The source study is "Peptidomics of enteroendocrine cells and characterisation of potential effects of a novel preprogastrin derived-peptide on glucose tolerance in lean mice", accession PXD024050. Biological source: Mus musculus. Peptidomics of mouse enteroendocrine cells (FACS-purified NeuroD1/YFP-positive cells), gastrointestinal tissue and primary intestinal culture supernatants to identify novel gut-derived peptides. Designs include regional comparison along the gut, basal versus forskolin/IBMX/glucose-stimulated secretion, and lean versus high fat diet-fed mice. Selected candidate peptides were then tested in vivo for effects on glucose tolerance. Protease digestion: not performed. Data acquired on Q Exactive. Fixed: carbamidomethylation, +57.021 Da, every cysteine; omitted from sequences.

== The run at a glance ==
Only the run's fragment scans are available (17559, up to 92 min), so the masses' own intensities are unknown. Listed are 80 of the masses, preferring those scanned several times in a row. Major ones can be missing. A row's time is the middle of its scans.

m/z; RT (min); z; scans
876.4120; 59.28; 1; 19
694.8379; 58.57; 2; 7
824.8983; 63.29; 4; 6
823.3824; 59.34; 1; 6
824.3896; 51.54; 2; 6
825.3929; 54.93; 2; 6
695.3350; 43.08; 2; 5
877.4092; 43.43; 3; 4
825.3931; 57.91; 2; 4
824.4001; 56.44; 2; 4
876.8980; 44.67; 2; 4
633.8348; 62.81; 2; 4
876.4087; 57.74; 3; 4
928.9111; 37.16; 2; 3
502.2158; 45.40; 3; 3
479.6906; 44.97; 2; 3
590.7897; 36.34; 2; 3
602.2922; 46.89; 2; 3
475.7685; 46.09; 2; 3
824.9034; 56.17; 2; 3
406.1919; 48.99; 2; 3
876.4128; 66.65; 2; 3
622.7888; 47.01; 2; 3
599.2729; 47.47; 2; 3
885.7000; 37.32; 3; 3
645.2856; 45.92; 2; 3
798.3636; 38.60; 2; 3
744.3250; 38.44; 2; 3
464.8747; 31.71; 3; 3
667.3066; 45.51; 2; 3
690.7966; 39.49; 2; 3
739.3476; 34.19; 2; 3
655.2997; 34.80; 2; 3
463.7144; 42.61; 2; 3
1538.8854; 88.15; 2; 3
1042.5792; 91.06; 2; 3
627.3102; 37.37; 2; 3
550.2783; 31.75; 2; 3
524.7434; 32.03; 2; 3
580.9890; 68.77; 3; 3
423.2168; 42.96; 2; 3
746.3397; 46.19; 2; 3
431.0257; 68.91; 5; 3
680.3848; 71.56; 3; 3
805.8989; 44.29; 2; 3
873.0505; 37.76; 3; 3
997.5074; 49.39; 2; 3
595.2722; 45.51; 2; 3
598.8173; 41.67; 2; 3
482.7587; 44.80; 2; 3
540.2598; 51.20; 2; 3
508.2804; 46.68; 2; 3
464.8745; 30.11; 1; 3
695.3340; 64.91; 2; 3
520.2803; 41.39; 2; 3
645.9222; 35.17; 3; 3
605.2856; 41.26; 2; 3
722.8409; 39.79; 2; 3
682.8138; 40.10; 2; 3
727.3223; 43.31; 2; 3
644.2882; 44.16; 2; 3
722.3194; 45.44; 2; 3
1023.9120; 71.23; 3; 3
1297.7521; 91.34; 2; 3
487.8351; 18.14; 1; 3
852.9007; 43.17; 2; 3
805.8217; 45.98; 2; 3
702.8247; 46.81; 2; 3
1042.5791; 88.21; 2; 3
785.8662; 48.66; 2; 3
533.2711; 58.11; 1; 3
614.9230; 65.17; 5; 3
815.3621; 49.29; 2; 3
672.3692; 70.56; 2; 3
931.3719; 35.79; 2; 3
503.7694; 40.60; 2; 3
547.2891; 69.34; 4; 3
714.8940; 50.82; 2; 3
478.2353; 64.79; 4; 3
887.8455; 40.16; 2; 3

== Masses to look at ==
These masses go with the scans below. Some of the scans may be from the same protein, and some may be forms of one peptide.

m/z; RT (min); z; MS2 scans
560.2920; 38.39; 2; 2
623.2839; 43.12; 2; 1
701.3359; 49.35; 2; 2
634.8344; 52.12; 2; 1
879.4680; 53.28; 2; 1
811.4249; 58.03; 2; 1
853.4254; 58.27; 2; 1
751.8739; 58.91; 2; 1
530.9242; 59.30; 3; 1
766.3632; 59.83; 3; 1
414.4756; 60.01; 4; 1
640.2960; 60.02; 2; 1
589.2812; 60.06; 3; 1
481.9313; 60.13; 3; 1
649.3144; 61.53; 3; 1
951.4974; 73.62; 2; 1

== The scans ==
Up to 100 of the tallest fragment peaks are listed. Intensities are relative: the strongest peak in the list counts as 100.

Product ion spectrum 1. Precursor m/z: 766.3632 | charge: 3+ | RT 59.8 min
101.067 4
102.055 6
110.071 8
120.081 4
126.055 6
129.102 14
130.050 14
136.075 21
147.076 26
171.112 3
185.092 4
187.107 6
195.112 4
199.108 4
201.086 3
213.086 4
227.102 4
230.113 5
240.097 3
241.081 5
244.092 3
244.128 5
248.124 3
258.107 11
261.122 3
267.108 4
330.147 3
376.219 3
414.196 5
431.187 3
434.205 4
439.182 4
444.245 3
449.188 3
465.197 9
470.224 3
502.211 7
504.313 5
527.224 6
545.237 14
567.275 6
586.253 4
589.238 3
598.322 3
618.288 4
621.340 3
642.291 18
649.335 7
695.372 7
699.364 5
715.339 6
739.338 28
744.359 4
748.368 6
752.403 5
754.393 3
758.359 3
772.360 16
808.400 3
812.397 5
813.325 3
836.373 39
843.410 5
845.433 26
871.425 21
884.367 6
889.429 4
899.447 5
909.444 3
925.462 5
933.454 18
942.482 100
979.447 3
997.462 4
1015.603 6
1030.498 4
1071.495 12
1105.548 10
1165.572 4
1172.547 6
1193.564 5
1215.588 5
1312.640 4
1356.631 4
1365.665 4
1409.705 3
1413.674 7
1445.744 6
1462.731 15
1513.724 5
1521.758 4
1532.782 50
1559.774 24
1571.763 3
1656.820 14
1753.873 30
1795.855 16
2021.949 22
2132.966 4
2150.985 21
Assignment: ANREDSVVAETQLASHSPEEQ
Est. probability: 99%
From: LIM domain only 7 (Lmo7, A0AAQ4VMW3)
Assigned peaks:
102.055 immonium E
110.071 immonium H
130.050 y1-NH3
147.076 y1
258.107 y2-H2O
502.211 y4
586.253 b5
589.238 y5
642.291 b12-NH3(2+)
744.359 a7
772.360 b7
813.325 y7
871.425 b8
884.367 y8
889.429 b17-H2O(2+)
942.482 b9
979.447 y9-H2O
997.462 y9
1071.495 b10
1172.547 b11
1413.674 b13
1571.763 b15
1795.855 b17
2021.949 b19
2132.966 b20-H2O
2150.985 b20

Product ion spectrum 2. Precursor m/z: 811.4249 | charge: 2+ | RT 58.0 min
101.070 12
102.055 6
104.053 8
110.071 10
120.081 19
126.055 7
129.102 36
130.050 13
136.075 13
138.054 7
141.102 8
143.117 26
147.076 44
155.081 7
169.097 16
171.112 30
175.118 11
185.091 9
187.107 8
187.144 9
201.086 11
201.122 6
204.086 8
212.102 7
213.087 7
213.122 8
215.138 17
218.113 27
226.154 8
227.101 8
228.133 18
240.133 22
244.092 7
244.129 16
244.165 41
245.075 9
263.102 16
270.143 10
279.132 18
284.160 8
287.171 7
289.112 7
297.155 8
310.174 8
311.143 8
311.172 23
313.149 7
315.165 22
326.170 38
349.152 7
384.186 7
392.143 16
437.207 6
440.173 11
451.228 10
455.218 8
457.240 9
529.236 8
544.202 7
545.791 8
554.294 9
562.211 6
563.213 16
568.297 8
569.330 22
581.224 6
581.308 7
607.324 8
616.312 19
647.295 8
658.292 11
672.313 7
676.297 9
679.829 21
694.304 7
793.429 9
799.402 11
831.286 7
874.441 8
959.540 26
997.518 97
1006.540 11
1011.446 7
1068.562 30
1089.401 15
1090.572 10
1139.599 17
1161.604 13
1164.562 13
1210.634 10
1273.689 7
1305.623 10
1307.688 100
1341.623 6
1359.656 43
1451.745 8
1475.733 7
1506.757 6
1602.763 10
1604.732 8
Assignment: AVGSPAAAPRQPGLMAQ
Est. probability: 99%
From: Coiled-coil-helix-coiled-coil-helix domain-containing protein 2 (Chchd2, Q9D1L0)
Assigned peaks:
101.070 immonium Q
104.053 immonium M
130.050 y1-NH3
143.117 a2
147.076 y1
171.112 b2
201.086 y2-NH3
218.113 y2
228.133 b3
240.133 int. PAA
244.129 int. VGS
287.171 a4
297.155 b4-H2O
311.172 int. PAAA
313.149 int. GSPA
315.165 b4
349.152 y3
554.294 b7
607.324 b8-H2O
616.312 y6
997.518 y9
1006.540 b11
1068.562 y10
1139.599 y11
1210.634 y12
1273.689 b14
1307.688 y13
1451.745 y15

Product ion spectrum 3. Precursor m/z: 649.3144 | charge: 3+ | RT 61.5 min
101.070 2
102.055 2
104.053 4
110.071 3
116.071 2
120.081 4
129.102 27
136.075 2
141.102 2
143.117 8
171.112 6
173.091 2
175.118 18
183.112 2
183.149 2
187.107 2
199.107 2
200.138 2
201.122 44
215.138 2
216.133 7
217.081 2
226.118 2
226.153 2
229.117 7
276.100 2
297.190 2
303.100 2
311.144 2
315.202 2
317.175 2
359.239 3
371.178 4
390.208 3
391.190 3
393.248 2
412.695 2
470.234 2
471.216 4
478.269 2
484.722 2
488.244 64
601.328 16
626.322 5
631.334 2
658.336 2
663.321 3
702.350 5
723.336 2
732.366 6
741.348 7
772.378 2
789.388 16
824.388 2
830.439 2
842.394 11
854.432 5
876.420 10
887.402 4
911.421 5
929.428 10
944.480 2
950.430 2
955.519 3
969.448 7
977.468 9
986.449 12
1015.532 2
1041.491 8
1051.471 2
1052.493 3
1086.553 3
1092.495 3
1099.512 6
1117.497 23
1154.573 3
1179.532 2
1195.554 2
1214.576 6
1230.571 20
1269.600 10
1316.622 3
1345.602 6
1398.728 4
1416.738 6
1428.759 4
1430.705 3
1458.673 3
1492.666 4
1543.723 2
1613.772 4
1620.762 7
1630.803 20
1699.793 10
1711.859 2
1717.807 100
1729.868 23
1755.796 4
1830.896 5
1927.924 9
Assignment: DLPKREDDTSGMLPTDR
Est. probability: 99%
From: LIM domain only 7 (Lmo7, A0AAQ4VMW3)
Assigned peaks:
102.055 immonium E
104.053 immonium M
171.112 int. PT-CO
175.118 y1
199.107 int. PT
201.122 a2
217.081 int. DT
226.153 int. PK
229.117 b2
276.100 int. SGM
391.190 y3
470.234 y4-H2O
471.216 y4-NH3
488.244 y4
601.328 y5
626.322 int. PKRED
732.366 y6
741.348 int. PKREDD
789.388 y7
854.432 b7
876.420 y8
977.468 y9
1052.493 b9-H2O
1092.495 y10
1345.602 b12
1458.673 b13
1492.666 y13
1620.762 y14
1699.793 y15-H2O
1717.807 y15
1830.896 y16

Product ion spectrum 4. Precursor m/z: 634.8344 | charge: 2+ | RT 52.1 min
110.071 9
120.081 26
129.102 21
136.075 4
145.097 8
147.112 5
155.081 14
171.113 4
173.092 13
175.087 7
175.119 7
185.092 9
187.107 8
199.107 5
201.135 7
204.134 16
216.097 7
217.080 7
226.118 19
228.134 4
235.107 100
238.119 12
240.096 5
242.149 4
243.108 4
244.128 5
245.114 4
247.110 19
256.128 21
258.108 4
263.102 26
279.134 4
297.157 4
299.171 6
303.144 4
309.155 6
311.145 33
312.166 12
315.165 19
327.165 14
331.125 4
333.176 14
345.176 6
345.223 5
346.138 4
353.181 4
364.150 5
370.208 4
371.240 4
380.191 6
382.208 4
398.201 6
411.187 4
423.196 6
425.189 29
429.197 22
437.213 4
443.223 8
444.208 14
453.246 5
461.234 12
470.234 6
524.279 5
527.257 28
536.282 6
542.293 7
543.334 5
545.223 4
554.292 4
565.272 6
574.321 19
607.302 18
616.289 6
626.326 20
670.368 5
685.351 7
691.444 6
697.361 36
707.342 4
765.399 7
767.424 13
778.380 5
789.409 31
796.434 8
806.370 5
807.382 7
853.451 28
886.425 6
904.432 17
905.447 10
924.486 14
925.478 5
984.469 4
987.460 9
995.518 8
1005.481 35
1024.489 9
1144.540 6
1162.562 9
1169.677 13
Assignment: ATTAAGVAVGSAVGH
Est. probability: 99%
From: Coiled-coil-helix-coiled-coil-helix domain-containing protein 2 (Chchd2, Q9D1L0)
Assigned peaks:
110.071 immonium H
145.097 a2
155.081 b2-H2O
173.092 b2
216.097 int. GSA
226.118 int. TAA-H2O
228.134 int. AGV
244.128 int. TAA
256.128 b3-H2O
299.171 int. AAGV
312.166 y3
315.165 int. AVGS
327.165 b4-H2O
345.176 b4
398.201 b5-H2O
470.234 y5
527.257 y6
554.292 b7-H2O
626.326 y7
697.361 y8
796.434 y9
853.451 y10
924.486 y11
995.518 y12

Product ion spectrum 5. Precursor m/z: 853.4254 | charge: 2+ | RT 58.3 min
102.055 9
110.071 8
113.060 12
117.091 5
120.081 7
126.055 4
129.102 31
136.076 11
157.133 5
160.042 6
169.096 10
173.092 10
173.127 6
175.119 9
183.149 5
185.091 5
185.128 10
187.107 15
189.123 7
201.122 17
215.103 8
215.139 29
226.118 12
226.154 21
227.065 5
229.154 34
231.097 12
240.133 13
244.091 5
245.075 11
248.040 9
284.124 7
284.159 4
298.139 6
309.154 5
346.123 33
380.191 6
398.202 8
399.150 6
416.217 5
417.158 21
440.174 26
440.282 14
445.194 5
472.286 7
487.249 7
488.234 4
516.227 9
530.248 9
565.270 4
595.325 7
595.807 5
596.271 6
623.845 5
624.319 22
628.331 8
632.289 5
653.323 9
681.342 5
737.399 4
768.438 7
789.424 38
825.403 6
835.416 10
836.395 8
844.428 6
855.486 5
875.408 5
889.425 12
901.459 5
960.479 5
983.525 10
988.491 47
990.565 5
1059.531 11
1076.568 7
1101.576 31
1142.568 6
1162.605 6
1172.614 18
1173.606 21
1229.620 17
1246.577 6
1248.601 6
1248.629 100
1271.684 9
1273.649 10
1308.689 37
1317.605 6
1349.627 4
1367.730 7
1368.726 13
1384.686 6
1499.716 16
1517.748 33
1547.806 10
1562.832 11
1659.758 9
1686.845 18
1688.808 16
Assignment: ISGSASEKEVIATEDVA
Est. probability: 99%
From: LIM domain only 7 (Lmo7, A0AAQ4VMW3)
Assigned peaks:
102.055 immonium E
173.127 a2
189.123 y2
201.122 b2
240.133 b3-H2O
346.123 int. TED
398.202 b5-H2O
416.217 b5
445.194 int. TEDV
516.227 y5-H2O
628.331 b13-H2O(2+)
632.289 b7
681.342 y13(2+)
844.428 prec-H2O(2+)
889.425 b9
988.491 b10
1101.576 b11
1172.614 b12
1273.649 b13
1384.686 b14-H2O
1499.716 b15-H2O
1517.748 b15

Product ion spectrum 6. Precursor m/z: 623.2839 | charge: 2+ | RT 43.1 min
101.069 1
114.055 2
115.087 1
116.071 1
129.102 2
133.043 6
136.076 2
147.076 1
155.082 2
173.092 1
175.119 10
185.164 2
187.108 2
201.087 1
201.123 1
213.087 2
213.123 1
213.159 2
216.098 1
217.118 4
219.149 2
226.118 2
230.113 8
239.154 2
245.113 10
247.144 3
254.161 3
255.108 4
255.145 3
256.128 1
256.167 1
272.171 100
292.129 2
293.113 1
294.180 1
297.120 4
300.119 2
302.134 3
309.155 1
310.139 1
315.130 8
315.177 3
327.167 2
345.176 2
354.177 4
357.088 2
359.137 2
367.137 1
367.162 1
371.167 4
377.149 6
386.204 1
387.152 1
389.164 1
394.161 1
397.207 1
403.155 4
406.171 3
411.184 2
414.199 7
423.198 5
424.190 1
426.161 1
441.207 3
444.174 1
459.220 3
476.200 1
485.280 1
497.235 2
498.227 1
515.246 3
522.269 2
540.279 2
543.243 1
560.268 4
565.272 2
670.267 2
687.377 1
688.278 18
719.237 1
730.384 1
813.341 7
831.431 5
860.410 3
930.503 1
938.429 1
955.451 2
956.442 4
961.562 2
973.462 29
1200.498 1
Assignment: NASVSVPDSSGPE
Est. probability: 99%
From: Heterogeneous nuclear ribonucleoprotein K (Hnrnpk, P61979)
Assigned peaks:
245.113 y2
255.108 b3-H2O
300.119 int. PDS
302.134 y3
345.176 int. ASVS
354.177 b4-H2O
387.152 int. PDSS
389.164 y4
441.207 b5-H2O
444.174 int. PDSSG
459.220 b5
476.200 y5
540.279 b6-H2O
670.267 y7-H2O
688.278 y7

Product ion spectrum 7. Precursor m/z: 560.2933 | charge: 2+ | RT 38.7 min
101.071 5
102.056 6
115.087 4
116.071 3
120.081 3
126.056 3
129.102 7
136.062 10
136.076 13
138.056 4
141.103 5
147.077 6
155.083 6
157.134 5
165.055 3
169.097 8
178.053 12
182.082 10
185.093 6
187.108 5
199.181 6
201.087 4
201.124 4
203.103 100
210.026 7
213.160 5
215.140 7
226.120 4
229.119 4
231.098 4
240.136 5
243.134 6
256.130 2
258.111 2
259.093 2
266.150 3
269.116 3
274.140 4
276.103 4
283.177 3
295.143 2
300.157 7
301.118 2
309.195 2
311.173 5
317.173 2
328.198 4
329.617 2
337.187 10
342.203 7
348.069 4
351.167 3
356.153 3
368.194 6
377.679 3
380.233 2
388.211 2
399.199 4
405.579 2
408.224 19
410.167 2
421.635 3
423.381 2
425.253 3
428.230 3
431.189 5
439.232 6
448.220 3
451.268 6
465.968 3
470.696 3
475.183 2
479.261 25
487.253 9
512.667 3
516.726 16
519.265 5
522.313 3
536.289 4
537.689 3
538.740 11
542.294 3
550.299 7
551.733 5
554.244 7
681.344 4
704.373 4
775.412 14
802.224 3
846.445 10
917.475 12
Assignment: APAAQPPAAAAPS
Est. probability: 99%
From: Coiled-coil-helix-coiled-coil-helix domain-containing protein 2 (Chchd2, Q9D1L0)
Assigned peaks:
101.071 immonium Q
141.103 a2
169.097 b2
185.093 y2-H2O
203.103 y2
240.136 b3
256.130 y3-H2O
266.150 int. PPA
274.140 y3
283.177 a4
311.173 b4
337.187 int. PPAA
368.194 int. PAAQ
408.224 int. PPAAA
439.232 b5
479.261 int. PPAAAA
487.253 y6
519.265 b6-NH3
536.289 b6
704.373 b8
775.412 b9
846.445 b10
917.475 b11

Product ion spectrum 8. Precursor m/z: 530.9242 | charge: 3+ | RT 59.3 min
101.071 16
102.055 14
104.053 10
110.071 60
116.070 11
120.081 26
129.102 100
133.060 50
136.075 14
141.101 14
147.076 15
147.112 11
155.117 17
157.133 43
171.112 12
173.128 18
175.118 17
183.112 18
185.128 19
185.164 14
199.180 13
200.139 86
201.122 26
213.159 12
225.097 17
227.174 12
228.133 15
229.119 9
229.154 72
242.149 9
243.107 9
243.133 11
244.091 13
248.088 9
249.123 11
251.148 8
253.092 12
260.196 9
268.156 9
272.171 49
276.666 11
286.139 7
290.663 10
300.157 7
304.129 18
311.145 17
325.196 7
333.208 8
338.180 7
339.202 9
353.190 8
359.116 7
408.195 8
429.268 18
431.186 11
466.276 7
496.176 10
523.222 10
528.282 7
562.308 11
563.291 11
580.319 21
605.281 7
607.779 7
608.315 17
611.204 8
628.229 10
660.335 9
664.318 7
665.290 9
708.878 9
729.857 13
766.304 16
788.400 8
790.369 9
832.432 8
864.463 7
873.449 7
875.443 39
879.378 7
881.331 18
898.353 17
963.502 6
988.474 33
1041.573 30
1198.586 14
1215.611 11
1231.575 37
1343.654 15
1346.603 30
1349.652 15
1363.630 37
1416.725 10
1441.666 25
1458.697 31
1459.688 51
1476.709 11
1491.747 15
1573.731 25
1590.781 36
Assignment: NIKSHLGNVHDQDN
Est. probability: 99%
From: PEST proteolytic signal-containing nuclear protein (Pcnp, Q6P8I4)
Assigned peaks:
101.071 immonium Q
110.071 immonium H
133.060 y1
200.139 a2
228.133 b2
248.088 y2
290.663 b5(2+)
338.180 int. SHL
339.202 b3-NH3
353.190 int. KSH
359.116 y3-NH3
408.195 int. GNVH
466.276 int. IKSH
496.176 int. HDQD
562.308 b5-H2O
563.291 b5-NH3
580.319 b5
608.315 b11(2+)
611.204 y5-NH3
628.229 y5
729.857 b13(2+)
864.463 b8
881.331 y8-NH3
898.353 y8
1198.586 b11-NH3
1215.611 b11
1346.603 y12-NH3
1363.630 y12
1441.666 b13-NH3
1458.697 b13
1459.688 y13-NH3
1476.709 y13

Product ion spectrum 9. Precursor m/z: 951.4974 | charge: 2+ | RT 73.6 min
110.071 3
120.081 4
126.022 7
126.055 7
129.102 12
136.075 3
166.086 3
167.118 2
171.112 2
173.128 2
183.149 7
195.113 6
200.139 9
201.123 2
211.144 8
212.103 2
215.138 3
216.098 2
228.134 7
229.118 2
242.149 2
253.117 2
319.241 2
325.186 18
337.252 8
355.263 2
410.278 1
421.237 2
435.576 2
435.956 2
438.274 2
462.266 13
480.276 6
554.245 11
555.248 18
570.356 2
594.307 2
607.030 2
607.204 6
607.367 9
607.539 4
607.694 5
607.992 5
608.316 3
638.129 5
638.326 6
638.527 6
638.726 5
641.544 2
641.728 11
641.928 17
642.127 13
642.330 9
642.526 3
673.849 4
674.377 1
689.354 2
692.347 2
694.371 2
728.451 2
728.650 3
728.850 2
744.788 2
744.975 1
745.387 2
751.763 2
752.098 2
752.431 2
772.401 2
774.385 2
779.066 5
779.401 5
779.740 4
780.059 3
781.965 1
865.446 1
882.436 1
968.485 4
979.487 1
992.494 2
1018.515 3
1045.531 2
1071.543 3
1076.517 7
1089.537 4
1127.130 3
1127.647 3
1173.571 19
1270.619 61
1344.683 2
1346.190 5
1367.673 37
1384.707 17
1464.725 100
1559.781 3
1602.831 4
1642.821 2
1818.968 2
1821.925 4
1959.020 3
Assignment: NLPLPPPPPPRGGDLMAY
Est. probability: 90%
From: Heterogeneous nuclear ribonucleoprotein K (Hnrnpk, P61979)
Assigned peaks:
136.075 immonium Y
167.118 int. PP-CO
183.149 int. LP-CO
195.113 int. PP
200.139 a2
201.123 int. DL-CO
211.144 int. LP
228.134 b2
229.118 int. DL
253.117 y2
325.186 b3
410.278 a4
438.274 b4
694.371 b14-H2O(2+)
1076.517 y10
1173.571 y11
1270.619 y12
1367.673 y13
1464.725 y14

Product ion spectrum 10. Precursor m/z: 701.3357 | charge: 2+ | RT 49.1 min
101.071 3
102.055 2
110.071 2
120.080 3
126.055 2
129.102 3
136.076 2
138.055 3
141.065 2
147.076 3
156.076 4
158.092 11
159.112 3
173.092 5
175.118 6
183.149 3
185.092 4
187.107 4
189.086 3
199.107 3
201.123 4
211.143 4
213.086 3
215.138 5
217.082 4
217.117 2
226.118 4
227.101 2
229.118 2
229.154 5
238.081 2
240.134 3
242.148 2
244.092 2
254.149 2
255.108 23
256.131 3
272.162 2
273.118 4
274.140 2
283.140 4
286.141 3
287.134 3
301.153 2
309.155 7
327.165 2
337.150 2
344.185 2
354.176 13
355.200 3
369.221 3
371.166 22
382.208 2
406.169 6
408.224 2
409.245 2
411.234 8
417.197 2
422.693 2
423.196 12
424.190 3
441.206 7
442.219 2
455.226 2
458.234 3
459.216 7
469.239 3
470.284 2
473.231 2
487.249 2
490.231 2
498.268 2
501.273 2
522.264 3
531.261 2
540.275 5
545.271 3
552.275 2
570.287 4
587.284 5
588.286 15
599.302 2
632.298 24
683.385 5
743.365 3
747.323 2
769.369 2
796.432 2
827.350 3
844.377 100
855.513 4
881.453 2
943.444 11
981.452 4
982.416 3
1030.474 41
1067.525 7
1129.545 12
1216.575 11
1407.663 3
Compared with scan 6, this peptide measures about 156.10 Da heavier. The peaks in common include scan 6's b5. Shifted by that mass: that scan's y3 to 458.234 (y4 here), y4 to 545.271 (y5 here), y5 to 632.298 (y6 here), y7 to 844.377 (y8 here).
Assignment: NASVSVPDSSGPER
Est. probability: 99%
From: Heterogeneous nuclear ribonucleoprotein K (Hnrnpk, P61979)
Assigned peaks:
102.055 immonium E
158.092 a2
159.112 int. SV-CO
175.118 y1
185.092 int. PD-CO
187.107 int. SV
199.107 int. PE-CO
213.086 int. PD
227.101 int. PE
255.108 b3-H2O
273.118 b3
274.140 int. SVS
287.134 y2-NH3
354.176 b4-H2O
422.693 y8(2+)
441.206 b5-H2O
458.234 y4
459.216 b5
540.275 b6-H2O
545.271 y5
632.298 y6
747.323 y7
827.350 y8-NH3
844.377 y8
943.444 y9
1030.474 y10
1129.545 y11
1216.575 y12

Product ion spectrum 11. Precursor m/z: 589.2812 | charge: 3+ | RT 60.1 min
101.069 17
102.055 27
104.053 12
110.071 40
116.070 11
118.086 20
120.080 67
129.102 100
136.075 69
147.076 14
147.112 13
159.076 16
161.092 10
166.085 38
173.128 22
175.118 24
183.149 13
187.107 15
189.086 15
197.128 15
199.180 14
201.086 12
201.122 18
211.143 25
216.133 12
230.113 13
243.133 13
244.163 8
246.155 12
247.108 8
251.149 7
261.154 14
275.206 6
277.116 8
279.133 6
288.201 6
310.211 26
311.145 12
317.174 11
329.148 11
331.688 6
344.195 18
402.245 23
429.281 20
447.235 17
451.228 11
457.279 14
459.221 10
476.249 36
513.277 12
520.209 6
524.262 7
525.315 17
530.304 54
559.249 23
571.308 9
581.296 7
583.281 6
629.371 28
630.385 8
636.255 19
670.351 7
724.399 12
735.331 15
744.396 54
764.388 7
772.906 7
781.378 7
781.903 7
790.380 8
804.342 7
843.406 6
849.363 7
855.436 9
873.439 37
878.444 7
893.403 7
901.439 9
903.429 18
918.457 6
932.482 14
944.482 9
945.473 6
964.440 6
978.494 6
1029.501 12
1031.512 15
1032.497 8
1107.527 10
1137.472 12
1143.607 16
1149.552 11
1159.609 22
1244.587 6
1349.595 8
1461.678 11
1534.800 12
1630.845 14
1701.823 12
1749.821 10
Assignment: SKSMSDVSAEDVQNLR
Est. probability: 90%
From: LIM domain only 7 (Lmo7, A0AAQ4VMW3)
Assigned peaks:
102.055 immonium E
104.053 immonium M
175.118 y1
216.133 b2
288.201 y2
402.245 y3
513.277 y4-NH3
530.304 y4
583.281 prec-H2O(3+)
629.371 y5
636.255 b6
735.331 b7
744.396 y6
804.342 b8-H2O
855.436 y7-H2O
873.439 y7
893.403 b9
944.482 y8
1031.512 y9
1137.472 b11

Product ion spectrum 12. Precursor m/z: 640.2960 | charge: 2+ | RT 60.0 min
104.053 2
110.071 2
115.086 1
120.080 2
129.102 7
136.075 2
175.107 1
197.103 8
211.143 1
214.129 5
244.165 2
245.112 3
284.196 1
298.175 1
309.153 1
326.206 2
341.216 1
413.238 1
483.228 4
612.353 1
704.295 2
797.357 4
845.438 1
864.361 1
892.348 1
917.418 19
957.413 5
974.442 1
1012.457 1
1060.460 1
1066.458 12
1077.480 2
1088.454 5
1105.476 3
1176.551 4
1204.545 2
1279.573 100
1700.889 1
Assignment: GRPGDRYDGMVG
Est. probability: 99%
From: Heterogeneous nuclear ribonucleoprotein K (Hnrnpk, P61979)
Assigned peaks:
104.053 immonium M
136.075 immonium Y
175.107 y2
197.103 b2-NH3
214.129 b2
483.228 b5
704.295 int. PGDRYD
797.357 y7
917.418 b8
957.413 b9-NH3
974.442 b9
1066.458 y10
1077.480 a10
1088.454 b10-NH3
1105.476 b10
1176.551 a11
1204.545 b11
1279.573 prec

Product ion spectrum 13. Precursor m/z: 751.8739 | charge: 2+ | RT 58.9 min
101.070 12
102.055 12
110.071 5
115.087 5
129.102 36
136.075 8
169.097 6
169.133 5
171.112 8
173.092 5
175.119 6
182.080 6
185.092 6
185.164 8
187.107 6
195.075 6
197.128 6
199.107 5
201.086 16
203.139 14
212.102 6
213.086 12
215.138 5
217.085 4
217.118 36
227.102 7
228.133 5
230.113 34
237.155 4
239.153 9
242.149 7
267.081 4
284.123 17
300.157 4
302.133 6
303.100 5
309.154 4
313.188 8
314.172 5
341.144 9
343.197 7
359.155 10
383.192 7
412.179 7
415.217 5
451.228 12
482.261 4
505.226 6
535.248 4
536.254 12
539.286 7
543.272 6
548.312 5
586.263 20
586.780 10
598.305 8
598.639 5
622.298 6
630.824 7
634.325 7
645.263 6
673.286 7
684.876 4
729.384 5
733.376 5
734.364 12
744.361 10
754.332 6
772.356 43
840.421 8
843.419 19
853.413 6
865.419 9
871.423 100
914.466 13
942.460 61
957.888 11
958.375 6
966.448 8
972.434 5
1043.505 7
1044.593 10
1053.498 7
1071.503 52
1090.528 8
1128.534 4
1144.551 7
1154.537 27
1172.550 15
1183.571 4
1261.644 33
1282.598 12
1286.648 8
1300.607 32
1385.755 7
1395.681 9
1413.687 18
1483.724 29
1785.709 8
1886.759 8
Relative to scan 1, this peptide measures about 794.33 Da lighter. Recurring here: scan 1's b7, b8, b9, b10, b11 and b13.
Assignment: ANREDSVVAETQLA
Est. probability: 99%
From: LIM domain only 7 (Lmo7, A0AAQ4VMW3)
Assigned peaks:
101.070 immonium Q
102.055 immonium E
203.139 y2
284.123 int. DSV-H2O
300.157 int. VAE
302.133 int. DSV
313.188 y3-H2O
314.172 y3-NH3
341.144 int. ETQ-H2O
343.197 int. TQL
359.155 int. ETQ
415.217 y4-NH3
536.254 b10(2+)
543.272 y5-H2O
586.780 b11(2+)
673.286 b6
744.361 a7
772.356 b7
853.413 b8-H2O
871.423 b8
914.466 a9
942.460 b9
1043.505 a10
1053.498 b10-H2O
1071.503 b10
1144.551 a11
1154.537 b11-H2O
1172.550 b11
1282.598 b12-H2O
1300.607 b12
1395.681 b13-H2O
1413.687 b13

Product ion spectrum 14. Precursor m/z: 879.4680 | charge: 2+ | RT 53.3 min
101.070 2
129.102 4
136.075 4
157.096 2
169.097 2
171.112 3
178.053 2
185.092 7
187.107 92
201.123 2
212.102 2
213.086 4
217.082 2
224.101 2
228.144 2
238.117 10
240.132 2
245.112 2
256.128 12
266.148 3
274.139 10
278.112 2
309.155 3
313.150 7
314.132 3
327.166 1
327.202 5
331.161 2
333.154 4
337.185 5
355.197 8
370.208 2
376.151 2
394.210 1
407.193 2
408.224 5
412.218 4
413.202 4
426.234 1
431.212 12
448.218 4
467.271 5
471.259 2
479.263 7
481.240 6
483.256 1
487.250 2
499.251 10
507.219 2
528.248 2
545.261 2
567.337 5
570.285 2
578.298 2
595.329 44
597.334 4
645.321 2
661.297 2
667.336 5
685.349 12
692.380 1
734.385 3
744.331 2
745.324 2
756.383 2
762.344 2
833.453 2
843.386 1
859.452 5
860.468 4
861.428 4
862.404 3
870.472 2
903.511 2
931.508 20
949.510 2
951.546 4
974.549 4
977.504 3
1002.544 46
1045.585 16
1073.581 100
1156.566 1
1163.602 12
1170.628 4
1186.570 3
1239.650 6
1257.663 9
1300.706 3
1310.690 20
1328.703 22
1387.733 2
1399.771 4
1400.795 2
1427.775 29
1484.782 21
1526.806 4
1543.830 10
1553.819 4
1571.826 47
Assignment: RAPAAQPPAAAAPSAVGSPA
Est. probability: 99%
From: Coiled-coil-helix-coiled-coil-helix domain-containing protein 2 (Chchd2, Q9D1L0)
Assigned peaks:
101.070 immonium Q
129.102 int. VG-CO
157.096 int. VG
169.097 y2-H2O
171.112 int. AV
185.092 int. PS
187.107 y2
228.144 b2
240.132 int. APA
256.128 y3-H2O
266.148 int. PPA
274.139 y3
313.150 y4-H2O
327.166 int. AAPS
331.161 y4
337.185 int. PPAA
355.197 int. PSAV
394.210 int. AQPP
408.224 int. PPAAA
412.218 y5-H2O
467.271 b5
479.263 int. PPAAAA
483.256 y6-H2O
499.251 int. PSAVGS
567.337 a6
570.285 y7-H2O
578.298 b6-NH3
595.329 b6
667.336 y8-H2O
685.349 y8
692.380 b7
734.385 b17-NH3(2+)
756.383 y9
860.468 b9
903.511 a10
931.508 b10
974.549 a11
1002.544 b11
1045.585 a12
1073.581 b12
1163.602 y14
1170.628 b13
1239.650 b14-H2O
1257.663 b14
1300.706 a15
1310.690 b15-H2O
1328.703 b15
1399.771 a16
1427.775 b16
1484.782 b17
1543.830 a18
1553.819 b18-H2O
1571.826 b18

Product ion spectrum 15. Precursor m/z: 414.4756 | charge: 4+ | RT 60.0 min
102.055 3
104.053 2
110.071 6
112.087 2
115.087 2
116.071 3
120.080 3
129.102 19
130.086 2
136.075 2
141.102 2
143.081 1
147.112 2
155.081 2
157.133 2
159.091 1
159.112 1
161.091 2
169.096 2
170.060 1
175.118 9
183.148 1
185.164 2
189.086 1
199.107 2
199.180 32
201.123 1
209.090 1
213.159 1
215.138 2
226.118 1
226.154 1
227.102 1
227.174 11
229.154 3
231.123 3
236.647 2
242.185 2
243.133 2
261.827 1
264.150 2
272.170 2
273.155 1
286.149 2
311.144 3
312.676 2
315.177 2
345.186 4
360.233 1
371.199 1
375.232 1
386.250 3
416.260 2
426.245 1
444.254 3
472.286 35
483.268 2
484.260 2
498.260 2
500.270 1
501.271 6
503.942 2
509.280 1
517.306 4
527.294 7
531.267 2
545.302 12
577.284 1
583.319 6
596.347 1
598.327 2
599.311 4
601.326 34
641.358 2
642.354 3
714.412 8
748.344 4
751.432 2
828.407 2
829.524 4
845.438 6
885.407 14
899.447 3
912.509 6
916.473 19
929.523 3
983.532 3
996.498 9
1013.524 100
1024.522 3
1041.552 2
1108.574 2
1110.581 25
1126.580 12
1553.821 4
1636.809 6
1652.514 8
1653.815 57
Assignment: TSRVTPPASRAPQMR
Est. probability: 99%
From: Coiled-coil-helix-coiled-coil-helix domain-containing protein 2 (Chchd2, Q9D1L0)
Assigned peaks:
104.053 immonium M
112.087 immonium R-NH3
161.091 a2
175.118 y1
189.086 b2
264.150 b5-H2O(2+)
273.155 b5(2+)
312.676 b6-H2O(2+)
315.177 int. ASR
345.186 b3
416.260 a4
426.245 b4-H2O
444.254 b4
483.268 int. PASRA
498.260 y9-H2O(2+)
509.280 int. PPASR
517.306 a5
527.294 b10(2+)
531.267 y4
545.302 b5
642.354 b6
828.407 y7-NH3
845.438 y7
899.447 y8-NH3
916.473 y8
996.498 y9-NH3
1013.524 y9
1110.581 y10
1553.821 y14

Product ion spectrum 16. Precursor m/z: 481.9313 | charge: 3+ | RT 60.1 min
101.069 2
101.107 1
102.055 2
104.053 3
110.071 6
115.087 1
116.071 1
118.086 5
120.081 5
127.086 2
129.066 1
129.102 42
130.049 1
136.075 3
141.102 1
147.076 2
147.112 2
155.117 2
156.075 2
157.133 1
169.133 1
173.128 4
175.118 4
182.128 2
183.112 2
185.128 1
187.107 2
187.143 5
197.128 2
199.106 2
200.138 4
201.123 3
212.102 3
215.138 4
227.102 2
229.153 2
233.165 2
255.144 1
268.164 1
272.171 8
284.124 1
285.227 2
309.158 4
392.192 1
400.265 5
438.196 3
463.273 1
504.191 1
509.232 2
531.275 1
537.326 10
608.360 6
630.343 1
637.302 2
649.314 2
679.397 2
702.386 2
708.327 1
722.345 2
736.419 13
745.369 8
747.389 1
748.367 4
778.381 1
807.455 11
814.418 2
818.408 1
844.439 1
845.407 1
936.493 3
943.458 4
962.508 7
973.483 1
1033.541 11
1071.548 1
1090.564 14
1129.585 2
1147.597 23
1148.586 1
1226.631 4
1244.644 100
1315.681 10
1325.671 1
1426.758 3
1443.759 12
Assignment: KAPGGPEAGAAHKPR
Est. probability: 99%
From: RIKEN cDNA 2200002D01 gene (2200002D01Rik, Q9D809)
Assigned peaks:
101.107 a1
102.055 immonium E
110.071 immonium H
129.066 int. AG
175.118 y1
182.128 b2-H2O
183.112 b2-NH3
199.106 int. PE-CO
200.138 b2
212.102 int. PGG
227.102 int. PE
255.144 y2-NH3
272.171 y2
284.124 int. GPE
400.265 y3
438.196 int. PGGPE
509.232 int. PGGPEA
537.326 y4
608.360 y5
679.397 y6
736.419 y7
807.455 y8
818.408 b10-H2O
936.493 y9
1033.541 y10
1090.564 y11
1129.585 y12-H2O
1147.597 y12
1226.631 y13-H2O
1244.644 y13
1315.681 y14

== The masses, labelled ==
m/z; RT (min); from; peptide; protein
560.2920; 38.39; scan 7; APAAQPPAAAAPS; Chchd2
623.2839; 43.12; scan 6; NASVSVPDSSGPE; Hnrnpk
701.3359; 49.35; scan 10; NASVSVPDSSGPER; Hnrnpk
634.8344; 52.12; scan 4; ATTAAGVAVGSAVGH; Chchd2
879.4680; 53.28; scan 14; RAPAAQPPAAAAPSAVGSPA; Chchd2
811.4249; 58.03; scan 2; AVGSPAAAPRQPGLMAQ; Chchd2
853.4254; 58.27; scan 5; ISGSASEKEVIATEDVA; Lmo7
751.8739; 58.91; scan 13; ANREDSVVAETQLA; Lmo7
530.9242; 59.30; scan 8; NIKSHLGNVHDQDN; Pcnp
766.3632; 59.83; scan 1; ANREDSVVAETQLASHSPEEQ; Lmo7
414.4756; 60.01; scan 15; TSRVTPPASRAPQMR; Chchd2
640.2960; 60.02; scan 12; GRPGDRYDGMVG; Hnrnpk
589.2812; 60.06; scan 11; SKSMSDVSAEDVQNLR; Lmo7
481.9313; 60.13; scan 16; KAPGGPEAGAAHKPR; RIKEN cDNA 2200002D01 gene (Q9D809)
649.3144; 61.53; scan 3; DLPKREDDTSGMLPTDR; Lmo7
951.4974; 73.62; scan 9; NLPLPPPPPPRGGDLMAY; Hnrnpk

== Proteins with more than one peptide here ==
- Scans 1, 3, 5, 11 and 13: 5 peptides of LIM domain only 7 (Lmo7, A0AAQ4VMW3). These scans cover residues 650-665, 797-817, 962-978 and 1439-1455 of its 1713 residues.
- Scans 2, 4, 7, 14 and 15: 5 peptides of Coiled-coil-helix-coiled-coil-helix domain-containing protein 2 (Chchd2, Q9D1L0). These scans cover residues 9-23, 28-58 and 60-74 of its 153 residues.
- Scans 6, 9, 10 and 12: 4 peptides of Heterogeneous nuclear ribonucleoprotein K (Hnrnpk, P61979). These scans cover residues 73-86, 306-323 and 327-338 of its 463 residues.